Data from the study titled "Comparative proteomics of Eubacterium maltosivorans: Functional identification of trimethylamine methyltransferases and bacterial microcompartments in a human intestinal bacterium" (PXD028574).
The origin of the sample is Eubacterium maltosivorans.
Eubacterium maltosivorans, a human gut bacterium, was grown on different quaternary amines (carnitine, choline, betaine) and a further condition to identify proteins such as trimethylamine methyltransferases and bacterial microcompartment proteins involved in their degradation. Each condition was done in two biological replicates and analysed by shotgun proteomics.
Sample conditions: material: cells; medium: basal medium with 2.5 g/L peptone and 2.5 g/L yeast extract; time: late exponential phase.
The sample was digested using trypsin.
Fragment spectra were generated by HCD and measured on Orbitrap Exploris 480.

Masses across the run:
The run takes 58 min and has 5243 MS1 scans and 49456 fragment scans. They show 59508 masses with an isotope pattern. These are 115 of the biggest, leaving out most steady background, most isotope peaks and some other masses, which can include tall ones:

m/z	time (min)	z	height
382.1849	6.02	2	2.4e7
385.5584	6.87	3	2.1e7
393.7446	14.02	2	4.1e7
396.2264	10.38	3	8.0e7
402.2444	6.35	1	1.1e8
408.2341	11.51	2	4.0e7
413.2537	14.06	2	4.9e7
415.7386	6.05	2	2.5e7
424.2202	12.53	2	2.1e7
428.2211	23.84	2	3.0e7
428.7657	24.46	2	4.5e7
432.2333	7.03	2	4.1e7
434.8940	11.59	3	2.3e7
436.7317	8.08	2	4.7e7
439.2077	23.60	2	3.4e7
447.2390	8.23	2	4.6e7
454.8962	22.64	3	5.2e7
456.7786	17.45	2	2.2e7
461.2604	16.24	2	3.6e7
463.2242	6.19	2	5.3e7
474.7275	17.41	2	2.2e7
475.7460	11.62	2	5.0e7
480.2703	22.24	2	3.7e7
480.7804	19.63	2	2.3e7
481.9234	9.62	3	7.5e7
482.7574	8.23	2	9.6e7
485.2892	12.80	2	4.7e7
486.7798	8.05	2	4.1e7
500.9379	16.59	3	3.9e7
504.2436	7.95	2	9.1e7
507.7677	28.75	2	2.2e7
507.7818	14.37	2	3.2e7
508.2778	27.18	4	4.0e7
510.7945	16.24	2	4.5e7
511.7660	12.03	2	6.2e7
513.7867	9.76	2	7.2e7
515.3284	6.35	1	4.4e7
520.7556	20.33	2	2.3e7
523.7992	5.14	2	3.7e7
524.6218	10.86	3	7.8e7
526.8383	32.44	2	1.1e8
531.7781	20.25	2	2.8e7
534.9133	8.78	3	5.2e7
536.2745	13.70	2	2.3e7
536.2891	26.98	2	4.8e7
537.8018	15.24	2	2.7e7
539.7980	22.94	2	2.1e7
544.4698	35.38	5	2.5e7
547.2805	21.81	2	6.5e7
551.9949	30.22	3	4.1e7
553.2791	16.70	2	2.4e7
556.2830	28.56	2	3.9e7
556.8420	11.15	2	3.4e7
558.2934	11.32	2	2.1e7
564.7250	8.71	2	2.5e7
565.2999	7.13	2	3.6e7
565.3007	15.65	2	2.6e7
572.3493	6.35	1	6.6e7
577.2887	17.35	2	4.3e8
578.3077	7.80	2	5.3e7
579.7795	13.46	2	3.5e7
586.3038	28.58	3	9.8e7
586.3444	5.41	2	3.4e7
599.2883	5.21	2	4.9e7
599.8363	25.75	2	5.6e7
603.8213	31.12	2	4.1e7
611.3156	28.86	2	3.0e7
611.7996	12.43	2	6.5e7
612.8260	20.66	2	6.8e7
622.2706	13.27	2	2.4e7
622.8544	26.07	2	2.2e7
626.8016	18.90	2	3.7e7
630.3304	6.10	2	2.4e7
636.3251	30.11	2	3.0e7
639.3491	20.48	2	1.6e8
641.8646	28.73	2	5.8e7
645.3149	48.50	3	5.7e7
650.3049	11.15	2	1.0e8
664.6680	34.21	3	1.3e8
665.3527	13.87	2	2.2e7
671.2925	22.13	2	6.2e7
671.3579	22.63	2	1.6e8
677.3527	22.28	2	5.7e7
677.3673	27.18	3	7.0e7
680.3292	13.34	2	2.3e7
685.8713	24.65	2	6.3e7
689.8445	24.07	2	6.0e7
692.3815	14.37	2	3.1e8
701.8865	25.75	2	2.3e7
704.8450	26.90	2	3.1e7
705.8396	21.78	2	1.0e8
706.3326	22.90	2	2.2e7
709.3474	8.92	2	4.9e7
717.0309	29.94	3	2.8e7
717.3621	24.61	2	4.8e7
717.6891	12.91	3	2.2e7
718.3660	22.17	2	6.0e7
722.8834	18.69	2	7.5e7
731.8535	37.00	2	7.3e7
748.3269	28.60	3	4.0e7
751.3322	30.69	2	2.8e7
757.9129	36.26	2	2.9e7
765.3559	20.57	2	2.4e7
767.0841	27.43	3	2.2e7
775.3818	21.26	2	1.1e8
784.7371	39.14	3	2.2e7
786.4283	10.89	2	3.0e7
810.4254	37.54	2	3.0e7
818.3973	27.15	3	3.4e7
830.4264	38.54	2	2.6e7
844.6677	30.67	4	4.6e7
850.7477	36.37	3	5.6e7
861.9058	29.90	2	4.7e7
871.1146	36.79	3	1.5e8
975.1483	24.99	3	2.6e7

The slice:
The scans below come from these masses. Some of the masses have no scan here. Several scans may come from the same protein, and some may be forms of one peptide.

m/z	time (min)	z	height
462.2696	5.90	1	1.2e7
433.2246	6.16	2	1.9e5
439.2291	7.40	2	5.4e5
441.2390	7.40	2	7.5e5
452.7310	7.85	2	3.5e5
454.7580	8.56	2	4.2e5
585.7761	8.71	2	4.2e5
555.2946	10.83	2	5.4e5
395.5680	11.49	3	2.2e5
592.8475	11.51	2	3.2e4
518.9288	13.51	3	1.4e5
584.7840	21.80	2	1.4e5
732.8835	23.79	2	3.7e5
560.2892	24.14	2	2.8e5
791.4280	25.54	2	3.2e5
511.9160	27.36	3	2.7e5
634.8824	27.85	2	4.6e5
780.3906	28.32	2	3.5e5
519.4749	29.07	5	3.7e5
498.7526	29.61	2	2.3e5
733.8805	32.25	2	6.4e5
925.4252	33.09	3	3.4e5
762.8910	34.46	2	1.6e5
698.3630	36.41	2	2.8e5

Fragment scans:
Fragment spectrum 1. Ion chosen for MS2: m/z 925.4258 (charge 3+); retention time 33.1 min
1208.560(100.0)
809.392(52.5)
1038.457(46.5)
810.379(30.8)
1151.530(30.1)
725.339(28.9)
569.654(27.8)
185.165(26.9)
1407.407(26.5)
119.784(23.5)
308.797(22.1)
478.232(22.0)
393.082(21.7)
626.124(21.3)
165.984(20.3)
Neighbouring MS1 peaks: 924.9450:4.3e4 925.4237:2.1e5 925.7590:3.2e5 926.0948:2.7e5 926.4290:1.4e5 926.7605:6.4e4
Call: VLGGNSNTFETDMTVGINDPAYMAEK (confidence 60%)
Ions assigned:
1208.560(100.0) (y11)
809.392(52.5) (y7)
1038.457(46.5) (y9)
810.379(30.8) (n/a)
1151.530(30.1) (y10)
725.339(28.9) (n/a)
569.654(27.8) (n/a)
185.165(26.9) (a2)
1407.407(26.5) (n/a)
119.784(23.5) (n/a)
308.797(22.1) (n/a)
478.232(22.0) (y4)
393.082(21.7) (n/a)
626.124(21.3) (n/a)
165.984(20.3) (n/a)

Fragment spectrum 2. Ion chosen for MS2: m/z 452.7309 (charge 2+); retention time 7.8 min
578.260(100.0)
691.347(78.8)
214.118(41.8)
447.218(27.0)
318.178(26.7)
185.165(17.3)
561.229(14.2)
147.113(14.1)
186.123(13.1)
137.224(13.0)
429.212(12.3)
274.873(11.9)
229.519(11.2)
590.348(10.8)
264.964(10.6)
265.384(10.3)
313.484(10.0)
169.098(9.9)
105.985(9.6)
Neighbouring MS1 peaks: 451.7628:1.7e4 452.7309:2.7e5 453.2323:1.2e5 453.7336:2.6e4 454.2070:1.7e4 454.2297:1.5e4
Call: GGVIMENGK (confidence 99%)
Ions assigned:
578.260(100.0) (y5)
691.347(78.8) (y6)
214.118(41.8) (b3)
447.218(27.0) (y4)
318.178(26.7) (y3)
185.165(17.3) (n/a)
561.229(14.2) (y5-NH3)
147.113(14.1) (y1)
186.123(13.1) (a3)
137.224(13.0) (n/a)
429.212(12.3) (y4-H2O)
274.873(11.9) (n/a)
229.519(11.2) (n/a)
590.348(10.8) (n/a)
264.964(10.6) (n/a)
265.384(10.3) (n/a)
313.484(10.0) (n/a)
169.098(9.9) (n/a)
105.985(9.6) (n/a)

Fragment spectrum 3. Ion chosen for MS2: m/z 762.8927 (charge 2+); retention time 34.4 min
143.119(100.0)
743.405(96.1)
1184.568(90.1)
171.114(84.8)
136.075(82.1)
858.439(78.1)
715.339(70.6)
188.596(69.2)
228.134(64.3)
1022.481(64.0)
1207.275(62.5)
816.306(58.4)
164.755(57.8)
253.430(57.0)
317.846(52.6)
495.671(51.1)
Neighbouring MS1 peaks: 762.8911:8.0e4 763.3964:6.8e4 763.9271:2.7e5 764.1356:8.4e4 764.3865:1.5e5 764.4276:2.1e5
Call: AVGLYYDAPELWK (confidence 90%)
Ions assigned:
143.119(100.0) (a2)
743.405(96.1) (y6)
1184.568(90.1) (y9)
171.114(84.8) (b2)
136.075(82.1) (Imm-Y)
858.439(78.1) (y7)
715.339(70.6) (n/a)
188.596(69.2) (n/a)
228.134(64.3) (b3)
1022.481(64.0) (n/a)
1207.275(62.5) (n/a)
816.306(58.4) (n/a)
164.755(57.8) (n/a)
253.430(57.0) (n/a)
317.846(52.6) (n/a)
495.671(51.1) (n/a)

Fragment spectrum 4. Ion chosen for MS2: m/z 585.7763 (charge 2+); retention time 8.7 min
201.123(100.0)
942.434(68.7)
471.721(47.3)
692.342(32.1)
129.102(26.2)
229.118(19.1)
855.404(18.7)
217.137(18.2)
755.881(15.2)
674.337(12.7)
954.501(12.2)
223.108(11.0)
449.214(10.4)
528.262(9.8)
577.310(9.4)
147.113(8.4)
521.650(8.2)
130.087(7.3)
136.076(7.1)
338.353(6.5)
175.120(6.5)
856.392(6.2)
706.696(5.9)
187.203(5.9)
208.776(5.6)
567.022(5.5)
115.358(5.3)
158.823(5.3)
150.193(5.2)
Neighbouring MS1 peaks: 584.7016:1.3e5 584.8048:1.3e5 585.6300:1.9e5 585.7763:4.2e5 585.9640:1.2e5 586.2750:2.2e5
Call: DISYDKNGMK (confidence 99%)
Ions assigned:
201.123(100.0) (a2)
942.434(68.7) (y8)
471.721(47.3) (y8^2)
692.342(32.1) (y6)
129.102(26.2) (y1-H2O)
229.118(19.1) (b2)
855.404(18.7) (y7)
217.137(18.2) (n/a)
755.881(15.2) (n/a)
674.337(12.7) (n/a)
954.501(12.2) (n/a)
223.108(11.0) (n/a)
449.214(10.4) (y4)
528.262(9.8) (y9^2)
577.310(9.4) (y5)
147.113(8.4) (y1)
521.650(8.2) (n/a)
130.087(7.3) (y1-NH3)
136.076(7.1) (Imm-Y)
338.353(6.5) (n/a)
175.120(6.5) (n/a)
856.392(6.2) (n/a)
706.696(5.9) (n/a)
187.203(5.9) (n/a)
208.776(5.6) (n/a)
567.022(5.5) (n/a)
115.358(5.3) (n/a)
158.823(5.3) (n/a)
150.193(5.2) (n/a)

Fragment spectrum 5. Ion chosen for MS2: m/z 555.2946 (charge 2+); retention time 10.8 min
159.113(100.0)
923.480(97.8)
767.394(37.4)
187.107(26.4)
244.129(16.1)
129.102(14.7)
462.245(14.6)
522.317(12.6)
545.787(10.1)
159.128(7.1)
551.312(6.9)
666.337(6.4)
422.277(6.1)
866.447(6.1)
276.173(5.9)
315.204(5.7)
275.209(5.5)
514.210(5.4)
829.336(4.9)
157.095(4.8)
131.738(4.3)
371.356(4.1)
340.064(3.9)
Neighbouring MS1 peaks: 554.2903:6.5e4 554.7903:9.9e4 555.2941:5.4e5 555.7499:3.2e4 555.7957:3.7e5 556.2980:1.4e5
Call: SVGVTDEFKK (confidence 99%)
Ions assigned:
159.113(100.0) (a2)
923.480(97.8) (y8)
767.394(37.4) (y6)
187.107(26.4) (b2)
244.129(16.1) (b3)
129.102(14.7) (y1-H2O)
462.245(14.6) (y8^2)
522.317(12.6) (n/a)
545.787(10.1) (n/a)
159.128(7.1) (n/a)
551.312(6.9) (y4)
666.337(6.4) (y5)
422.277(6.1) (y3)
866.447(6.1) (y7)
276.173(5.9) (n/a)
315.204(5.7) (n/a)
275.209(5.5) (y2)
514.210(5.4) (n/a)
829.336(4.9) (n/a)
157.095(4.8) (int. VG)
131.738(4.3) (n/a)
371.356(4.1) (n/a)
340.064(3.9) (n/a)

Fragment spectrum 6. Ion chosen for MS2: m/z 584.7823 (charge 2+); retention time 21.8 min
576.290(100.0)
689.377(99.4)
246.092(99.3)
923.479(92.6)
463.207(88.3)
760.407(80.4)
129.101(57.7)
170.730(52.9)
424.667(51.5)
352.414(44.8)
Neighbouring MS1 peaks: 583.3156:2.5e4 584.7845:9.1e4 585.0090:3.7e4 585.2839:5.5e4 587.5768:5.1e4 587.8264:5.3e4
Call: MNYALIGC[Propionamide]GR (confidence 70%)
Ions assigned:
576.290(100.0) (y5)
689.377(99.4) (y6)
246.092(99.3) (b2)
923.479(92.6) (y8)
463.207(88.3) (y4)
760.407(80.4) (y7)
129.101(57.7) (n/a)
170.730(52.9) (n/a)
424.667(51.5) (n/a)
352.414(44.8) (n/a)

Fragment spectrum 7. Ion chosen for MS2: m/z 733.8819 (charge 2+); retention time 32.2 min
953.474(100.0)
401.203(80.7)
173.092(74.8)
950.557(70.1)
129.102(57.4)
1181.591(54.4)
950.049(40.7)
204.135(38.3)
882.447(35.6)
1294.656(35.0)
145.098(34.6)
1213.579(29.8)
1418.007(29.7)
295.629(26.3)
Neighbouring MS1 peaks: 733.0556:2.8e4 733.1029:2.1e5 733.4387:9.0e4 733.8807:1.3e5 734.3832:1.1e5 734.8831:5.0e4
Call: TAIDIAC[Propionamide]YDLIGK (confidence 70%)
Ions assigned:
953.474(100.0) (y8)
401.203(80.7) (b4)
173.092(74.8) (b2)
950.557(70.1) (n/a)
129.102(57.4) (y1-H2O)
1181.591(54.4) (y10)
950.049(40.7) (n/a)
204.135(38.3) (y2)
882.447(35.6) (y7)
1294.656(35.0) (y11)
145.098(34.6) (a2)
1213.579(29.8) (n/a)
1418.007(29.7) (n/a)
295.629(26.3) (n/a)

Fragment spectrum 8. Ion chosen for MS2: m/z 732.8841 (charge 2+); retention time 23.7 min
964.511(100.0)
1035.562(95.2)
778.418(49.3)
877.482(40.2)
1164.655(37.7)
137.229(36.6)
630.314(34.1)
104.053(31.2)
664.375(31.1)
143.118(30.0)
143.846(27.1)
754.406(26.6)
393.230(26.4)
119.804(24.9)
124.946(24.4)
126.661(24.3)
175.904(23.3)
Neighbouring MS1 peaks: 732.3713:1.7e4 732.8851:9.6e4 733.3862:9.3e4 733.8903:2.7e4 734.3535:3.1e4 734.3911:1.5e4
Call: GLMQASVNGVYVAR (confidence 90%)
Ions assigned:
964.511(100.0) (y9)
1035.562(95.2) (y10)
778.418(49.3) (y7)
877.482(40.2) (y8)
1164.655(37.7) (n/a)
137.229(36.6) (n/a)
630.314(34.1) (n/a)
104.053(31.2) (Imm-M)
664.375(31.1) (y6)
143.118(30.0) (a2)
143.846(27.1) (n/a)
754.406(26.6) (n/a)
393.230(26.4) (n/a)
119.804(24.9) (n/a)
124.946(24.4) (n/a)
126.661(24.3) (n/a)
175.904(23.3) (n/a)

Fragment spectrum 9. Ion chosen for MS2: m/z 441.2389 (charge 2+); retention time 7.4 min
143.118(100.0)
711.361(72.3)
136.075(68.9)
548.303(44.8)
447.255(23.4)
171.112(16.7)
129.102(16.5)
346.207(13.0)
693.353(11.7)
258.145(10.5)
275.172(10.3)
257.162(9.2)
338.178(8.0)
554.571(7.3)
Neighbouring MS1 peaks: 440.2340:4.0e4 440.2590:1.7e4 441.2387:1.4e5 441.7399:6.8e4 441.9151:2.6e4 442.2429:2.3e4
Call: GLYTTAQK (confidence 99%)
Ions assigned:
143.118(100.0) (a2)
711.361(72.3) (y6)
136.075(68.9) (Imm-Y)
548.303(44.8) (y5)
447.255(23.4) (y4)
171.112(16.7) (b2)
129.102(16.5) (y1-H2O)
346.207(13.0) (y3)
693.353(11.7) (y6-H2O)
258.145(10.5) (y2-NH3)
275.172(10.3) (y2)
257.162(9.2) (y2-H2O)
338.178(8.0) (n/a)
554.571(7.3) (n/a)

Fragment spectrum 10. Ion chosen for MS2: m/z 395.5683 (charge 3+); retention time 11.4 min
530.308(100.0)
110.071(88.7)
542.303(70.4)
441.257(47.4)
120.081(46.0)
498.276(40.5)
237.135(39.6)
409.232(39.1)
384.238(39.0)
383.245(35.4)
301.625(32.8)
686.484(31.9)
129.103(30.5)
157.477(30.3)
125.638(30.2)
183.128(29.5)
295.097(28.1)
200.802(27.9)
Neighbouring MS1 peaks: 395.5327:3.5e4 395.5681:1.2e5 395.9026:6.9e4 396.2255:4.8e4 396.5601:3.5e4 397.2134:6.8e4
Call: RGVAGTIFVHK (confidence 99%)
Ions assigned:
530.308(100.0) (y4)
110.071(88.7) (Imm-H)
542.303(70.4) (b6)
441.257(47.4) (b5)
120.081(46.0) (Imm-F)
498.276(40.5) (n/a)
237.135(39.6) (int. VH)
409.232(39.1) (n/a)
384.238(39.0) (b4)
383.245(35.4) (y3)
301.625(32.8) (n/a)
686.484(31.9) (n/a)
129.103(30.5) (y1-H2O)
157.477(30.3) (n/a)
125.638(30.2) (n/a)
183.128(29.5) (n/a)
295.097(28.1) (n/a)
200.802(27.9) (n/a)

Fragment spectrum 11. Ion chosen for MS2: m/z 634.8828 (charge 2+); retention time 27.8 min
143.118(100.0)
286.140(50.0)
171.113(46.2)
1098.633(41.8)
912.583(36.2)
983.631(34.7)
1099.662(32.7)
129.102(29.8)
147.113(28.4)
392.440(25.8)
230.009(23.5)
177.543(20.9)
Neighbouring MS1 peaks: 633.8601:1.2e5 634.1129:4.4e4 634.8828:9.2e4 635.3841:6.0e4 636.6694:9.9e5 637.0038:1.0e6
Call: AVDAGNGVLLVIK (confidence 90%)
Ions assigned:
143.118(100.0) (a2)
286.140(50.0) (b3)
171.113(46.2) (b2)
1098.633(41.8) (y11)
912.583(36.2) (y9)
983.631(34.7) (y10)
1099.662(32.7) (n/a)
129.102(29.8) (y1-H2O)
147.113(28.4) (y1)
392.440(25.8) (n/a)
230.009(23.5) (n/a)
177.543(20.9) (n/a)

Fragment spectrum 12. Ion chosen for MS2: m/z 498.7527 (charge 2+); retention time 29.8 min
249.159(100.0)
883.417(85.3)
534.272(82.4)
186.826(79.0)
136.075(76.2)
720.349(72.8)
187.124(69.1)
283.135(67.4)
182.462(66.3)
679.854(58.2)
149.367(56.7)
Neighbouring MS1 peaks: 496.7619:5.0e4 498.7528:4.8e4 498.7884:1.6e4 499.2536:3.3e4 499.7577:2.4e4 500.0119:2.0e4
Call: IYWIMDR (confidence 90%)
Ions assigned:
249.159(100.0) (a2)
883.417(85.3) (y6)
534.272(82.4) (y4)
186.826(79.0) (n/a)
136.075(76.2) (Imm-Y)
720.349(72.8) (y5)
187.124(69.1) (n/a)
283.135(67.4) (n/a)
182.462(66.3) (n/a)
679.854(58.2) (n/a)
149.367(56.7) (n/a)

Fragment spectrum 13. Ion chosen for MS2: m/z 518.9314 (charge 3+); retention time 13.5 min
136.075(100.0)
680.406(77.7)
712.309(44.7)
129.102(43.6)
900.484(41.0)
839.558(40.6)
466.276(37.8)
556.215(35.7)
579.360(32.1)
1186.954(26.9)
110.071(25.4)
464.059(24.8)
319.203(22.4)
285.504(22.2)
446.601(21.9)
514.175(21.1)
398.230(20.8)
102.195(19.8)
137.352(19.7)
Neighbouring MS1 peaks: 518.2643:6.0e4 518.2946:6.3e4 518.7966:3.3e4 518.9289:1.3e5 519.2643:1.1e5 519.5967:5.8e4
Call: HMGTEVGYTIYKR (confidence 99%)
Ions assigned:
136.075(100.0) (Imm-Y)
680.406(77.7) (y5)
712.309(44.7) (b7)
129.102(43.6) (n/a)
900.484(41.0) (y7)
839.558(40.6) (n/a)
466.276(37.8) (y3)
556.215(35.7) (b5)
579.360(32.1) (y4)
1186.954(26.9) (n/a)
110.071(25.4) (Imm-H)
464.059(24.8) (n/a)
319.203(22.4) (n/a)
285.504(22.2) (n/a)
446.601(21.9) (n/a)
514.175(21.1) (n/a)
398.230(20.8) (n/a)
102.195(19.8) (n/a)
137.352(19.7) (n/a)

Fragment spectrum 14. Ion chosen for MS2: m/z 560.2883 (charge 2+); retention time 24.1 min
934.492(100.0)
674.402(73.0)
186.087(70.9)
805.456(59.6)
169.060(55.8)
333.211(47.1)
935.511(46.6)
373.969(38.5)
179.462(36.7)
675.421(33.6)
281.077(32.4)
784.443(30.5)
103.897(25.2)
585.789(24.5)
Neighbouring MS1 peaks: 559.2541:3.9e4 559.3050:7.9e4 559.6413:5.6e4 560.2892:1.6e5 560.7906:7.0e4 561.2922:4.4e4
Call: GQEMDLLSVK (confidence 90%)
Ions assigned:
934.492(100.0) (y8)
674.402(73.0) (y6)
186.087(70.9) (b2)
805.456(59.6) (y7)
169.060(55.8) (b2-NH3)
333.211(47.1) (y3)
935.511(46.6) (n/a)
373.969(38.5) (n/a)
179.462(36.7) (n/a)
675.421(33.6) (n/a)
281.077(32.4) (n/a)
784.443(30.5) (n/a)
103.897(25.2) (n/a)
585.789(24.5) (n/a)

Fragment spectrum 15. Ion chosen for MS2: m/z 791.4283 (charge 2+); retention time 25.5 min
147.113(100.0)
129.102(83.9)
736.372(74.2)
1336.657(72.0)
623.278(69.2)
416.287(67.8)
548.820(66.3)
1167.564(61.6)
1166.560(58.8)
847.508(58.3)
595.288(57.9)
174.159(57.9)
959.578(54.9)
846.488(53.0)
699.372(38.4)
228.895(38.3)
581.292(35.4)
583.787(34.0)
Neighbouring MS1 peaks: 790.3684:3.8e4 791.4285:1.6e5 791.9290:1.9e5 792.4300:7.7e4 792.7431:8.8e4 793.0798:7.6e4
Call: ADLDAHLTLTDVAVK (confidence 90%)
Ions assigned:
147.113(100.0) (y1)
129.102(83.9) (y1-H2O)
736.372(74.2) (b7)
1336.657(72.0) (b13)
623.278(69.2) (b6)
416.287(67.8) (y4)
548.820(66.3) (y10^2)
1167.564(61.6) (b11 isotope)
1166.560(58.8) (b11)
847.508(58.3) (n/a)
595.288(57.9) (n/a)
174.159(57.9) (n/a)
959.578(54.9) (y9)
846.488(53.0) (y8)
699.372(38.4) (n/a)
228.895(38.3) (n/a)
581.292(35.4) (n/a)
583.787(34.0) (b11^2)

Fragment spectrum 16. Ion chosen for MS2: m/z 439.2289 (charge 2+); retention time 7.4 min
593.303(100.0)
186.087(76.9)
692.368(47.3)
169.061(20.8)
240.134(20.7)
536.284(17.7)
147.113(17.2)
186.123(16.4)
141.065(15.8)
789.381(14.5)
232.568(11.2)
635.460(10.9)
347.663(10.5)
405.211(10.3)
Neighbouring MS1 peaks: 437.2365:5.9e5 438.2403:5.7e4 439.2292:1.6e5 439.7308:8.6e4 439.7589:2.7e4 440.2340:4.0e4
Call: ANVGNQFK (confidence 99%)
Ions assigned:
593.303(100.0) (y5)
186.087(76.9) (b2)
692.368(47.3) (y6)
169.061(20.8) (b2-NH3)
240.134(20.7) (n/a)
536.284(17.7) (y4)
147.113(17.2) (y1)
186.123(16.4) (n/a)
141.065(15.8) (n/a)
789.381(14.5) (y7-NH3)
232.568(11.2) (n/a)
635.460(10.9) (n/a)
347.663(10.5) (n/a)
405.211(10.3) (y3-NH3)

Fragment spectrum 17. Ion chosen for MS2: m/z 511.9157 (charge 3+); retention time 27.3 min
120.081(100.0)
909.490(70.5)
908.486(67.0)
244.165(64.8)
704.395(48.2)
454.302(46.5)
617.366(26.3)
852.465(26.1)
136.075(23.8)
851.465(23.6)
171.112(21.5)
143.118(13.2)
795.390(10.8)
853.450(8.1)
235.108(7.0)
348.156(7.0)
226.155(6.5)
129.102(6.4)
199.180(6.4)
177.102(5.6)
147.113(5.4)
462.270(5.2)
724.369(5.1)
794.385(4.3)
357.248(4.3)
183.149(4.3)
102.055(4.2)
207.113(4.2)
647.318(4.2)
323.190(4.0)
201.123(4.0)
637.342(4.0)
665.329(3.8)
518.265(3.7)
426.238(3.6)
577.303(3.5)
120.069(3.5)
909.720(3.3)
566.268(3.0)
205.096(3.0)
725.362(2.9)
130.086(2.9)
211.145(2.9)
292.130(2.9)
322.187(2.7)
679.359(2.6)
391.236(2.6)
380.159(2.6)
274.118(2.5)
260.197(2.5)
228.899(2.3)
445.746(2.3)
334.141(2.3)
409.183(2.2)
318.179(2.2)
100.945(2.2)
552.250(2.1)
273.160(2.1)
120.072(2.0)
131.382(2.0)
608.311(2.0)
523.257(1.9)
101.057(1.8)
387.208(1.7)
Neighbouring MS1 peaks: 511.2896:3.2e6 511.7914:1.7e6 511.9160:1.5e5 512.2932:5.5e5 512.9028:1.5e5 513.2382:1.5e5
Call: M[Oxidation]KELYEFDAMIK (confidence 95%)
Ions assigned:
120.081(100.0) (Imm-F)
909.490(70.5) (n/a)
908.486(67.0) (n/a)
244.165(64.8) (n/a)
704.395(48.2) (n/a)
454.302(46.5) (n/a)
617.366(26.3) (n/a)
852.465(26.1) (n/a)
136.075(23.8) (Imm-Y)
851.465(23.6) (n/a)
171.112(21.5) (n/a)
143.118(13.2) (n/a)
795.390(10.8) (n/a)
853.450(8.1) (n/a)
235.108(7.0) (n/a)
348.156(7.0) (n/a)
226.155(6.5) (n/a)
129.102(6.4) (y1-H2O)
199.180(6.4) (n/a)
177.102(5.6) (n/a)
147.113(5.4) (y1)
462.270(5.2) (y4)
724.369(5.1) (y6)
794.385(4.3) (n/a)
357.248(4.3) (n/a)
183.149(4.3) (n/a)
102.055(4.2) (Imm-E)
207.113(4.2) (n/a)
647.318(4.2) (n/a)
323.190(4.0) (n/a)
201.123(4.0) (n/a)
637.342(4.0) (n/a)
665.329(3.8) (n/a)
518.265(3.7) (b4)
426.238(3.6) (n/a)
577.303(3.5) (y5)
120.069(3.5) (n/a)
909.720(3.3) (n/a)
566.268(3.0) (n/a)
205.096(3.0) (n/a)
725.362(2.9) (n/a)
130.086(2.9) (y1-NH3)
211.145(2.9) (n/a)
292.130(2.9) (n/a)
322.187(2.7) (n/a)
679.359(2.6) (n/a)
391.236(2.6) (y3)
380.159(2.6) (n/a)
274.118(2.5) (n/a)
260.197(2.5) (y2)
228.899(2.3) (n/a)
445.746(2.3) (n/a)
334.141(2.3) (int. FDA)
409.183(2.2) (n/a)
318.179(2.2) (n/a)
100.945(2.2) (n/a)
552.250(2.1) (n/a)
273.160(2.1) (n/a)
120.072(2.0) (n/a)
131.382(2.0) (n/a)
608.311(2.0) (n/a)
523.257(1.9) (n/a)
101.057(1.8) (n/a)
387.208(1.7) (n/a)
Likely also present: LGFSYPLPK (2+), giving 171.11 (b2), 244.17 (y2), 318.18 (b3), 357.25 (y3), 454.30 (y4), 617.37 (y5), 665.33 (b6), 704.40 (y6), 851.47 (y7), 908.49 (y8)

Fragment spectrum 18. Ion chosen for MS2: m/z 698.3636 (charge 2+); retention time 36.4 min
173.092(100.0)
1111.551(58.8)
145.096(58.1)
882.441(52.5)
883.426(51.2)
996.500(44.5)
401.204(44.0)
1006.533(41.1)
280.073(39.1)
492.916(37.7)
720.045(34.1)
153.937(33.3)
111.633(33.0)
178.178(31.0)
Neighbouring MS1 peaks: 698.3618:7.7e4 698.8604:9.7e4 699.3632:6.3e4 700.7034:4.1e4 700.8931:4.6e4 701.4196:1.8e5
Call: TAIDIACYDLIGK (confidence 90%)
Ions assigned:
173.092(100.0) (b2)
1111.551(58.8) (n/a)
145.096(58.1) (a2)
882.441(52.5) (y8)
883.426(51.2) (n/a)
996.500(44.5) (n/a)
401.204(44.0) (b4)
1006.533(41.1) (n/a)
280.073(39.1) (n/a)
492.916(37.7) (n/a)
720.045(34.1) (n/a)
153.937(33.3) (n/a)
111.633(33.0) (n/a)
178.178(31.0) (n/a)

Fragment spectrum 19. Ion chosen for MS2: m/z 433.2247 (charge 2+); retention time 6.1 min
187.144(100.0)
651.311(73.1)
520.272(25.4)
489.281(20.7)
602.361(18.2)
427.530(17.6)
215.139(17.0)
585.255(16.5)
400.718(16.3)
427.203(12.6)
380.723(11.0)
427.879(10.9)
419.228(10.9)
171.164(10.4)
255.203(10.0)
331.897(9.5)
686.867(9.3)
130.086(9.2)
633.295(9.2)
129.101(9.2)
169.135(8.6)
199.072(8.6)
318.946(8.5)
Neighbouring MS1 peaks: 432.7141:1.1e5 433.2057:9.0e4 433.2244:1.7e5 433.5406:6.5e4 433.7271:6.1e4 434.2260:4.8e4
Call: TLMTNASK (confidence 90%)
Ions assigned:
187.144(100.0) (a2)
651.311(73.1) (y6)
520.272(25.4) (y5)
489.281(20.7) (n/a)
602.361(18.2) (n/a)
427.530(17.6) (n/a)
215.139(17.0) (b2)
585.255(16.5) (n/a)
400.718(16.3) (n/a)
427.203(12.6) (n/a)
380.723(11.0) (n/a)
427.879(10.9) (n/a)
419.228(10.9) (y4)
171.164(10.4) (n/a)
255.203(10.0) (n/a)
331.897(9.5) (n/a)
686.867(9.3) (n/a)
130.086(9.2) (y1-NH3)
633.295(9.2) (y6-H2O)
129.101(9.2) (y1-H2O)
169.135(8.6) (n/a)
199.072(8.6) (n/a)
318.946(8.5) (n/a)

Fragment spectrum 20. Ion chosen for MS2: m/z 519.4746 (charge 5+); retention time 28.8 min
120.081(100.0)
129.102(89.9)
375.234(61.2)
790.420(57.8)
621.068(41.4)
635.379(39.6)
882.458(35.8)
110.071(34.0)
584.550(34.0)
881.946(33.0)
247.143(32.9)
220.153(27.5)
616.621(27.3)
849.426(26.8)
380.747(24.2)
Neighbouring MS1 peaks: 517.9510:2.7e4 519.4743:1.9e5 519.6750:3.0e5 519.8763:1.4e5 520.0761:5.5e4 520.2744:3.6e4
Call: IKEPQHVTMADRPGHFNFISLR (confidence 60%)
Ions assigned:
120.081(100.0) (Imm-F)
129.102(89.9) (n/a)
375.234(61.2) (y3)
790.420(57.8) (n/a)
621.068(41.4) (n/a)
635.379(39.6) (y5)
882.458(35.8) (n/a)
110.071(34.0) (Imm-H)
584.550(34.0) (n/a)
881.946(33.0) (n/a)
247.143(32.9) (n/a)
220.153(27.5) (n/a)
616.621(27.3) (n/a)
849.426(26.8) (b15^2)
380.747(24.2) (n/a)

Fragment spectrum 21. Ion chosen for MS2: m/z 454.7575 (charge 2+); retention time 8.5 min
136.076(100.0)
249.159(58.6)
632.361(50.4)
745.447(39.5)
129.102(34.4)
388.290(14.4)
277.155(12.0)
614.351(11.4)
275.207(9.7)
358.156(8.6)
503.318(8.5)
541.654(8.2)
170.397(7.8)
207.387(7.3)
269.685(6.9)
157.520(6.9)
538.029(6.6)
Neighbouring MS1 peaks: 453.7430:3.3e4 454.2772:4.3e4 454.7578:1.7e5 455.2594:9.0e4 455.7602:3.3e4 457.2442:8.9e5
Call: YLEDIKK (confidence 99%)
Ions assigned:
136.076(100.0) (Imm-Y)
249.159(58.6) (a2)
632.361(50.4) (y5)
745.447(39.5) (y6)
129.102(34.4) (y1-H2O)
388.290(14.4) (y3)
277.155(12.0) (b2)
614.351(11.4) (y5-H2O)
275.207(9.7) (y2)
358.156(8.6) (n/a)
503.318(8.5) (y4)
541.654(8.2) (n/a)
170.397(7.8) (n/a)
207.387(7.3) (n/a)
269.685(6.9) (n/a)
157.520(6.9) (n/a)
538.029(6.6) (n/a)

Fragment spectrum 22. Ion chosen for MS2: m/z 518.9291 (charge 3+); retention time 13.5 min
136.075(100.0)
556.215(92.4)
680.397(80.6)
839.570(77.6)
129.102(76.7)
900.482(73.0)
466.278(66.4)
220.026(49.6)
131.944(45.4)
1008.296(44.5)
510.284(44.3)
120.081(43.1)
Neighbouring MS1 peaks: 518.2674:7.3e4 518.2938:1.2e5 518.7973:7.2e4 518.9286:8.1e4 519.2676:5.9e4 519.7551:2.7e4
Same precursor as scan 13 and at about the same time. Shared peaks include that scan's b5, y3, y5 and y7.
Call: HMGTEVGYTIYKR (confidence 90%)
Ions assigned:
136.075(100.0) (Imm-Y)
556.215(92.4) (b5)
680.397(80.6) (y5)
839.570(77.6) (n/a)
129.102(76.7) (n/a)
900.482(73.0) (y7)
466.278(66.4) (y3)
220.026(49.6) (n/a)
131.944(45.4) (n/a)
1008.296(44.5) (n/a)
510.284(44.3) (n/a)
120.081(43.1) (n/a)

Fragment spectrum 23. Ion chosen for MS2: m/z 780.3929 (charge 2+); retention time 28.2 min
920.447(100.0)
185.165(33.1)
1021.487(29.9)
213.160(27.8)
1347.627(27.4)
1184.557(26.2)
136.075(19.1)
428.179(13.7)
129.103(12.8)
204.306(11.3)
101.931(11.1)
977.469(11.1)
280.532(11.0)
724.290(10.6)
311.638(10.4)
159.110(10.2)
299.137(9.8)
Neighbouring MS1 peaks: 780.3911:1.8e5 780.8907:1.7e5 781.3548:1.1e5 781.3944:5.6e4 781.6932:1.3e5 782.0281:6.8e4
Call: LVYYTPTFDDAVR (confidence 90%)
Ions assigned:
920.447(100.0) (y8)
185.165(33.1) (a2)
1021.487(29.9) (y9)
213.160(27.8) (b2)
1347.627(27.4) (y11)
1184.557(26.2) (y10)
136.075(19.1) (Imm-Y)
428.179(13.7) (int. YYT)
129.103(12.8) (n/a)
204.306(11.3) (n/a)
101.931(11.1) (n/a)
977.469(11.1) (n/a)
280.532(11.0) (n/a)
724.290(10.6) (n/a)
311.638(10.4) (n/a)
159.110(10.2) (n/a)
299.137(9.8) (n/a)

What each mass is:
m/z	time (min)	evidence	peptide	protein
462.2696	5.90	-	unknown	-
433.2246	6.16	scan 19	TLMTNASK	glgA
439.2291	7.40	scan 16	ANVGNQFK	Transaldolase (A0A4P9C852)
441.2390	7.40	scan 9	GLYTTAQK	gadC
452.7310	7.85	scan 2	GGVIMENGK	Dipeptide epimerase (A0A4P9C774)
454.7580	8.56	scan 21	YLEDIKK	Transaldolase (A0A4P9C852)
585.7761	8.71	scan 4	DISYDKNGMK	Transaldolase (A0A4P9C852)
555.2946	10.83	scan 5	SVGVTDEFKK	Transaldolase (A0A4P9C852)
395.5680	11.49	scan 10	RGVAGTIFVHK	phosphoenolpyruvate--glycerone phosphotransferase (A0A4P9C8Z4)
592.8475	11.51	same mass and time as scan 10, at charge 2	RGVAGTIFVHK	phosphoenolpyruvate--glycerone phosphotransferase (A0A4P9C8Z4)
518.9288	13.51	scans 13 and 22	HMGTEVGYTIYKR	FAD-dependent oxidoreductase (A0A4P9C9P2)
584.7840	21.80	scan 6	MNYALIGC[Propionamide]GR (uncertain)	Gfo/Idh/MocA family oxidoreductase (A0A4P9C5R4), if the peptide is right
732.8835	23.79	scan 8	GLMQASVNGVYVAR	FAD-dependent oxidoreductase (A0A4P9C9P2)
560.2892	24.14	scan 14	GQEMDLLSVK	Transaldolase (A0A4P9C852)
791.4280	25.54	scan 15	ADLDAHLTLTDVAVK	Dipeptide epimerase (A0A4P9C774)
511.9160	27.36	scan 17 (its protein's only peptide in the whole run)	M[Oxidation]KELYEFDAMIK	DUF1905 domain-containing protein (A0A4V1GLP0) (rests on one peptide)
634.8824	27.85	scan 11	AVDAGNGVLLVIK	phosphoenolpyruvate--glycerone phosphotransferase (A0A4P9C8Z4)
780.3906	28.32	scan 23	LVYYTPTFDDAVR	FAD-dependent oxidoreductase (A0A4P9C9P2)
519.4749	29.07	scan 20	IKEPQHVTMADRPGHFNFISLR (uncertain)	gadC, if the peptide is right
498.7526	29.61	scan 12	IYWIMDR	Dipeptide epimerase (A0A4P9C774)
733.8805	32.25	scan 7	TAIDIAC[Propionamide]YDLIGK (uncertain)	Dipeptide epimerase (A0A4P9C774), if the peptide is right
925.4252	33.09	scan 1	VLGGNSNTFETDMTVGINDPAYMAEK (uncertain)	Dipeptide epimerase (A0A4P9C774), if the peptide is right
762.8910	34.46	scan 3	AVGLYYDAPELWK	glgA
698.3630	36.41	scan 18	TAIDIACYDLIGK	Dipeptide epimerase (A0A4P9C774)

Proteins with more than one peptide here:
- Scans 2, 12, 15 and 18: 4 peptides of Dipeptide epimerase (CPZ25_008125, A0A4P9C774). These scans cover residues 84-90, 100-112 and 317-340 of its 354 residues. Scans 1 and 7 may belong here too.
- Scans 3 and 19: 2 peptides of Glycogen synthase (glgA, A0A4P9C9Y1). These scans cover residues 433-453 of its 477 residues.
- Scans 4, 5, 14, 16 and 21: 5 peptides of Transaldolase (CPZ25_010075, A0A4P9C852). These scans cover residues 47-56, 91-100, 144-151, 306-312 and 323-332 of its 436 residues.
- Scans 8, 13, 22 and 23: 3 peptides of FAD-dependent oxidoreductase (CPZ25_013115, A0A4P9C9P2). These scans cover residues 145-157, 253-265 and 444-457 of its 461 residues.
- Scans 10 and 11: 2 peptides of phosphoenolpyruvate--glycerone phosphotransferase (CPZ25_007840, A0A4P9C8Z4). These scans cover residues 92-104 and 148-158 of its 330 residues.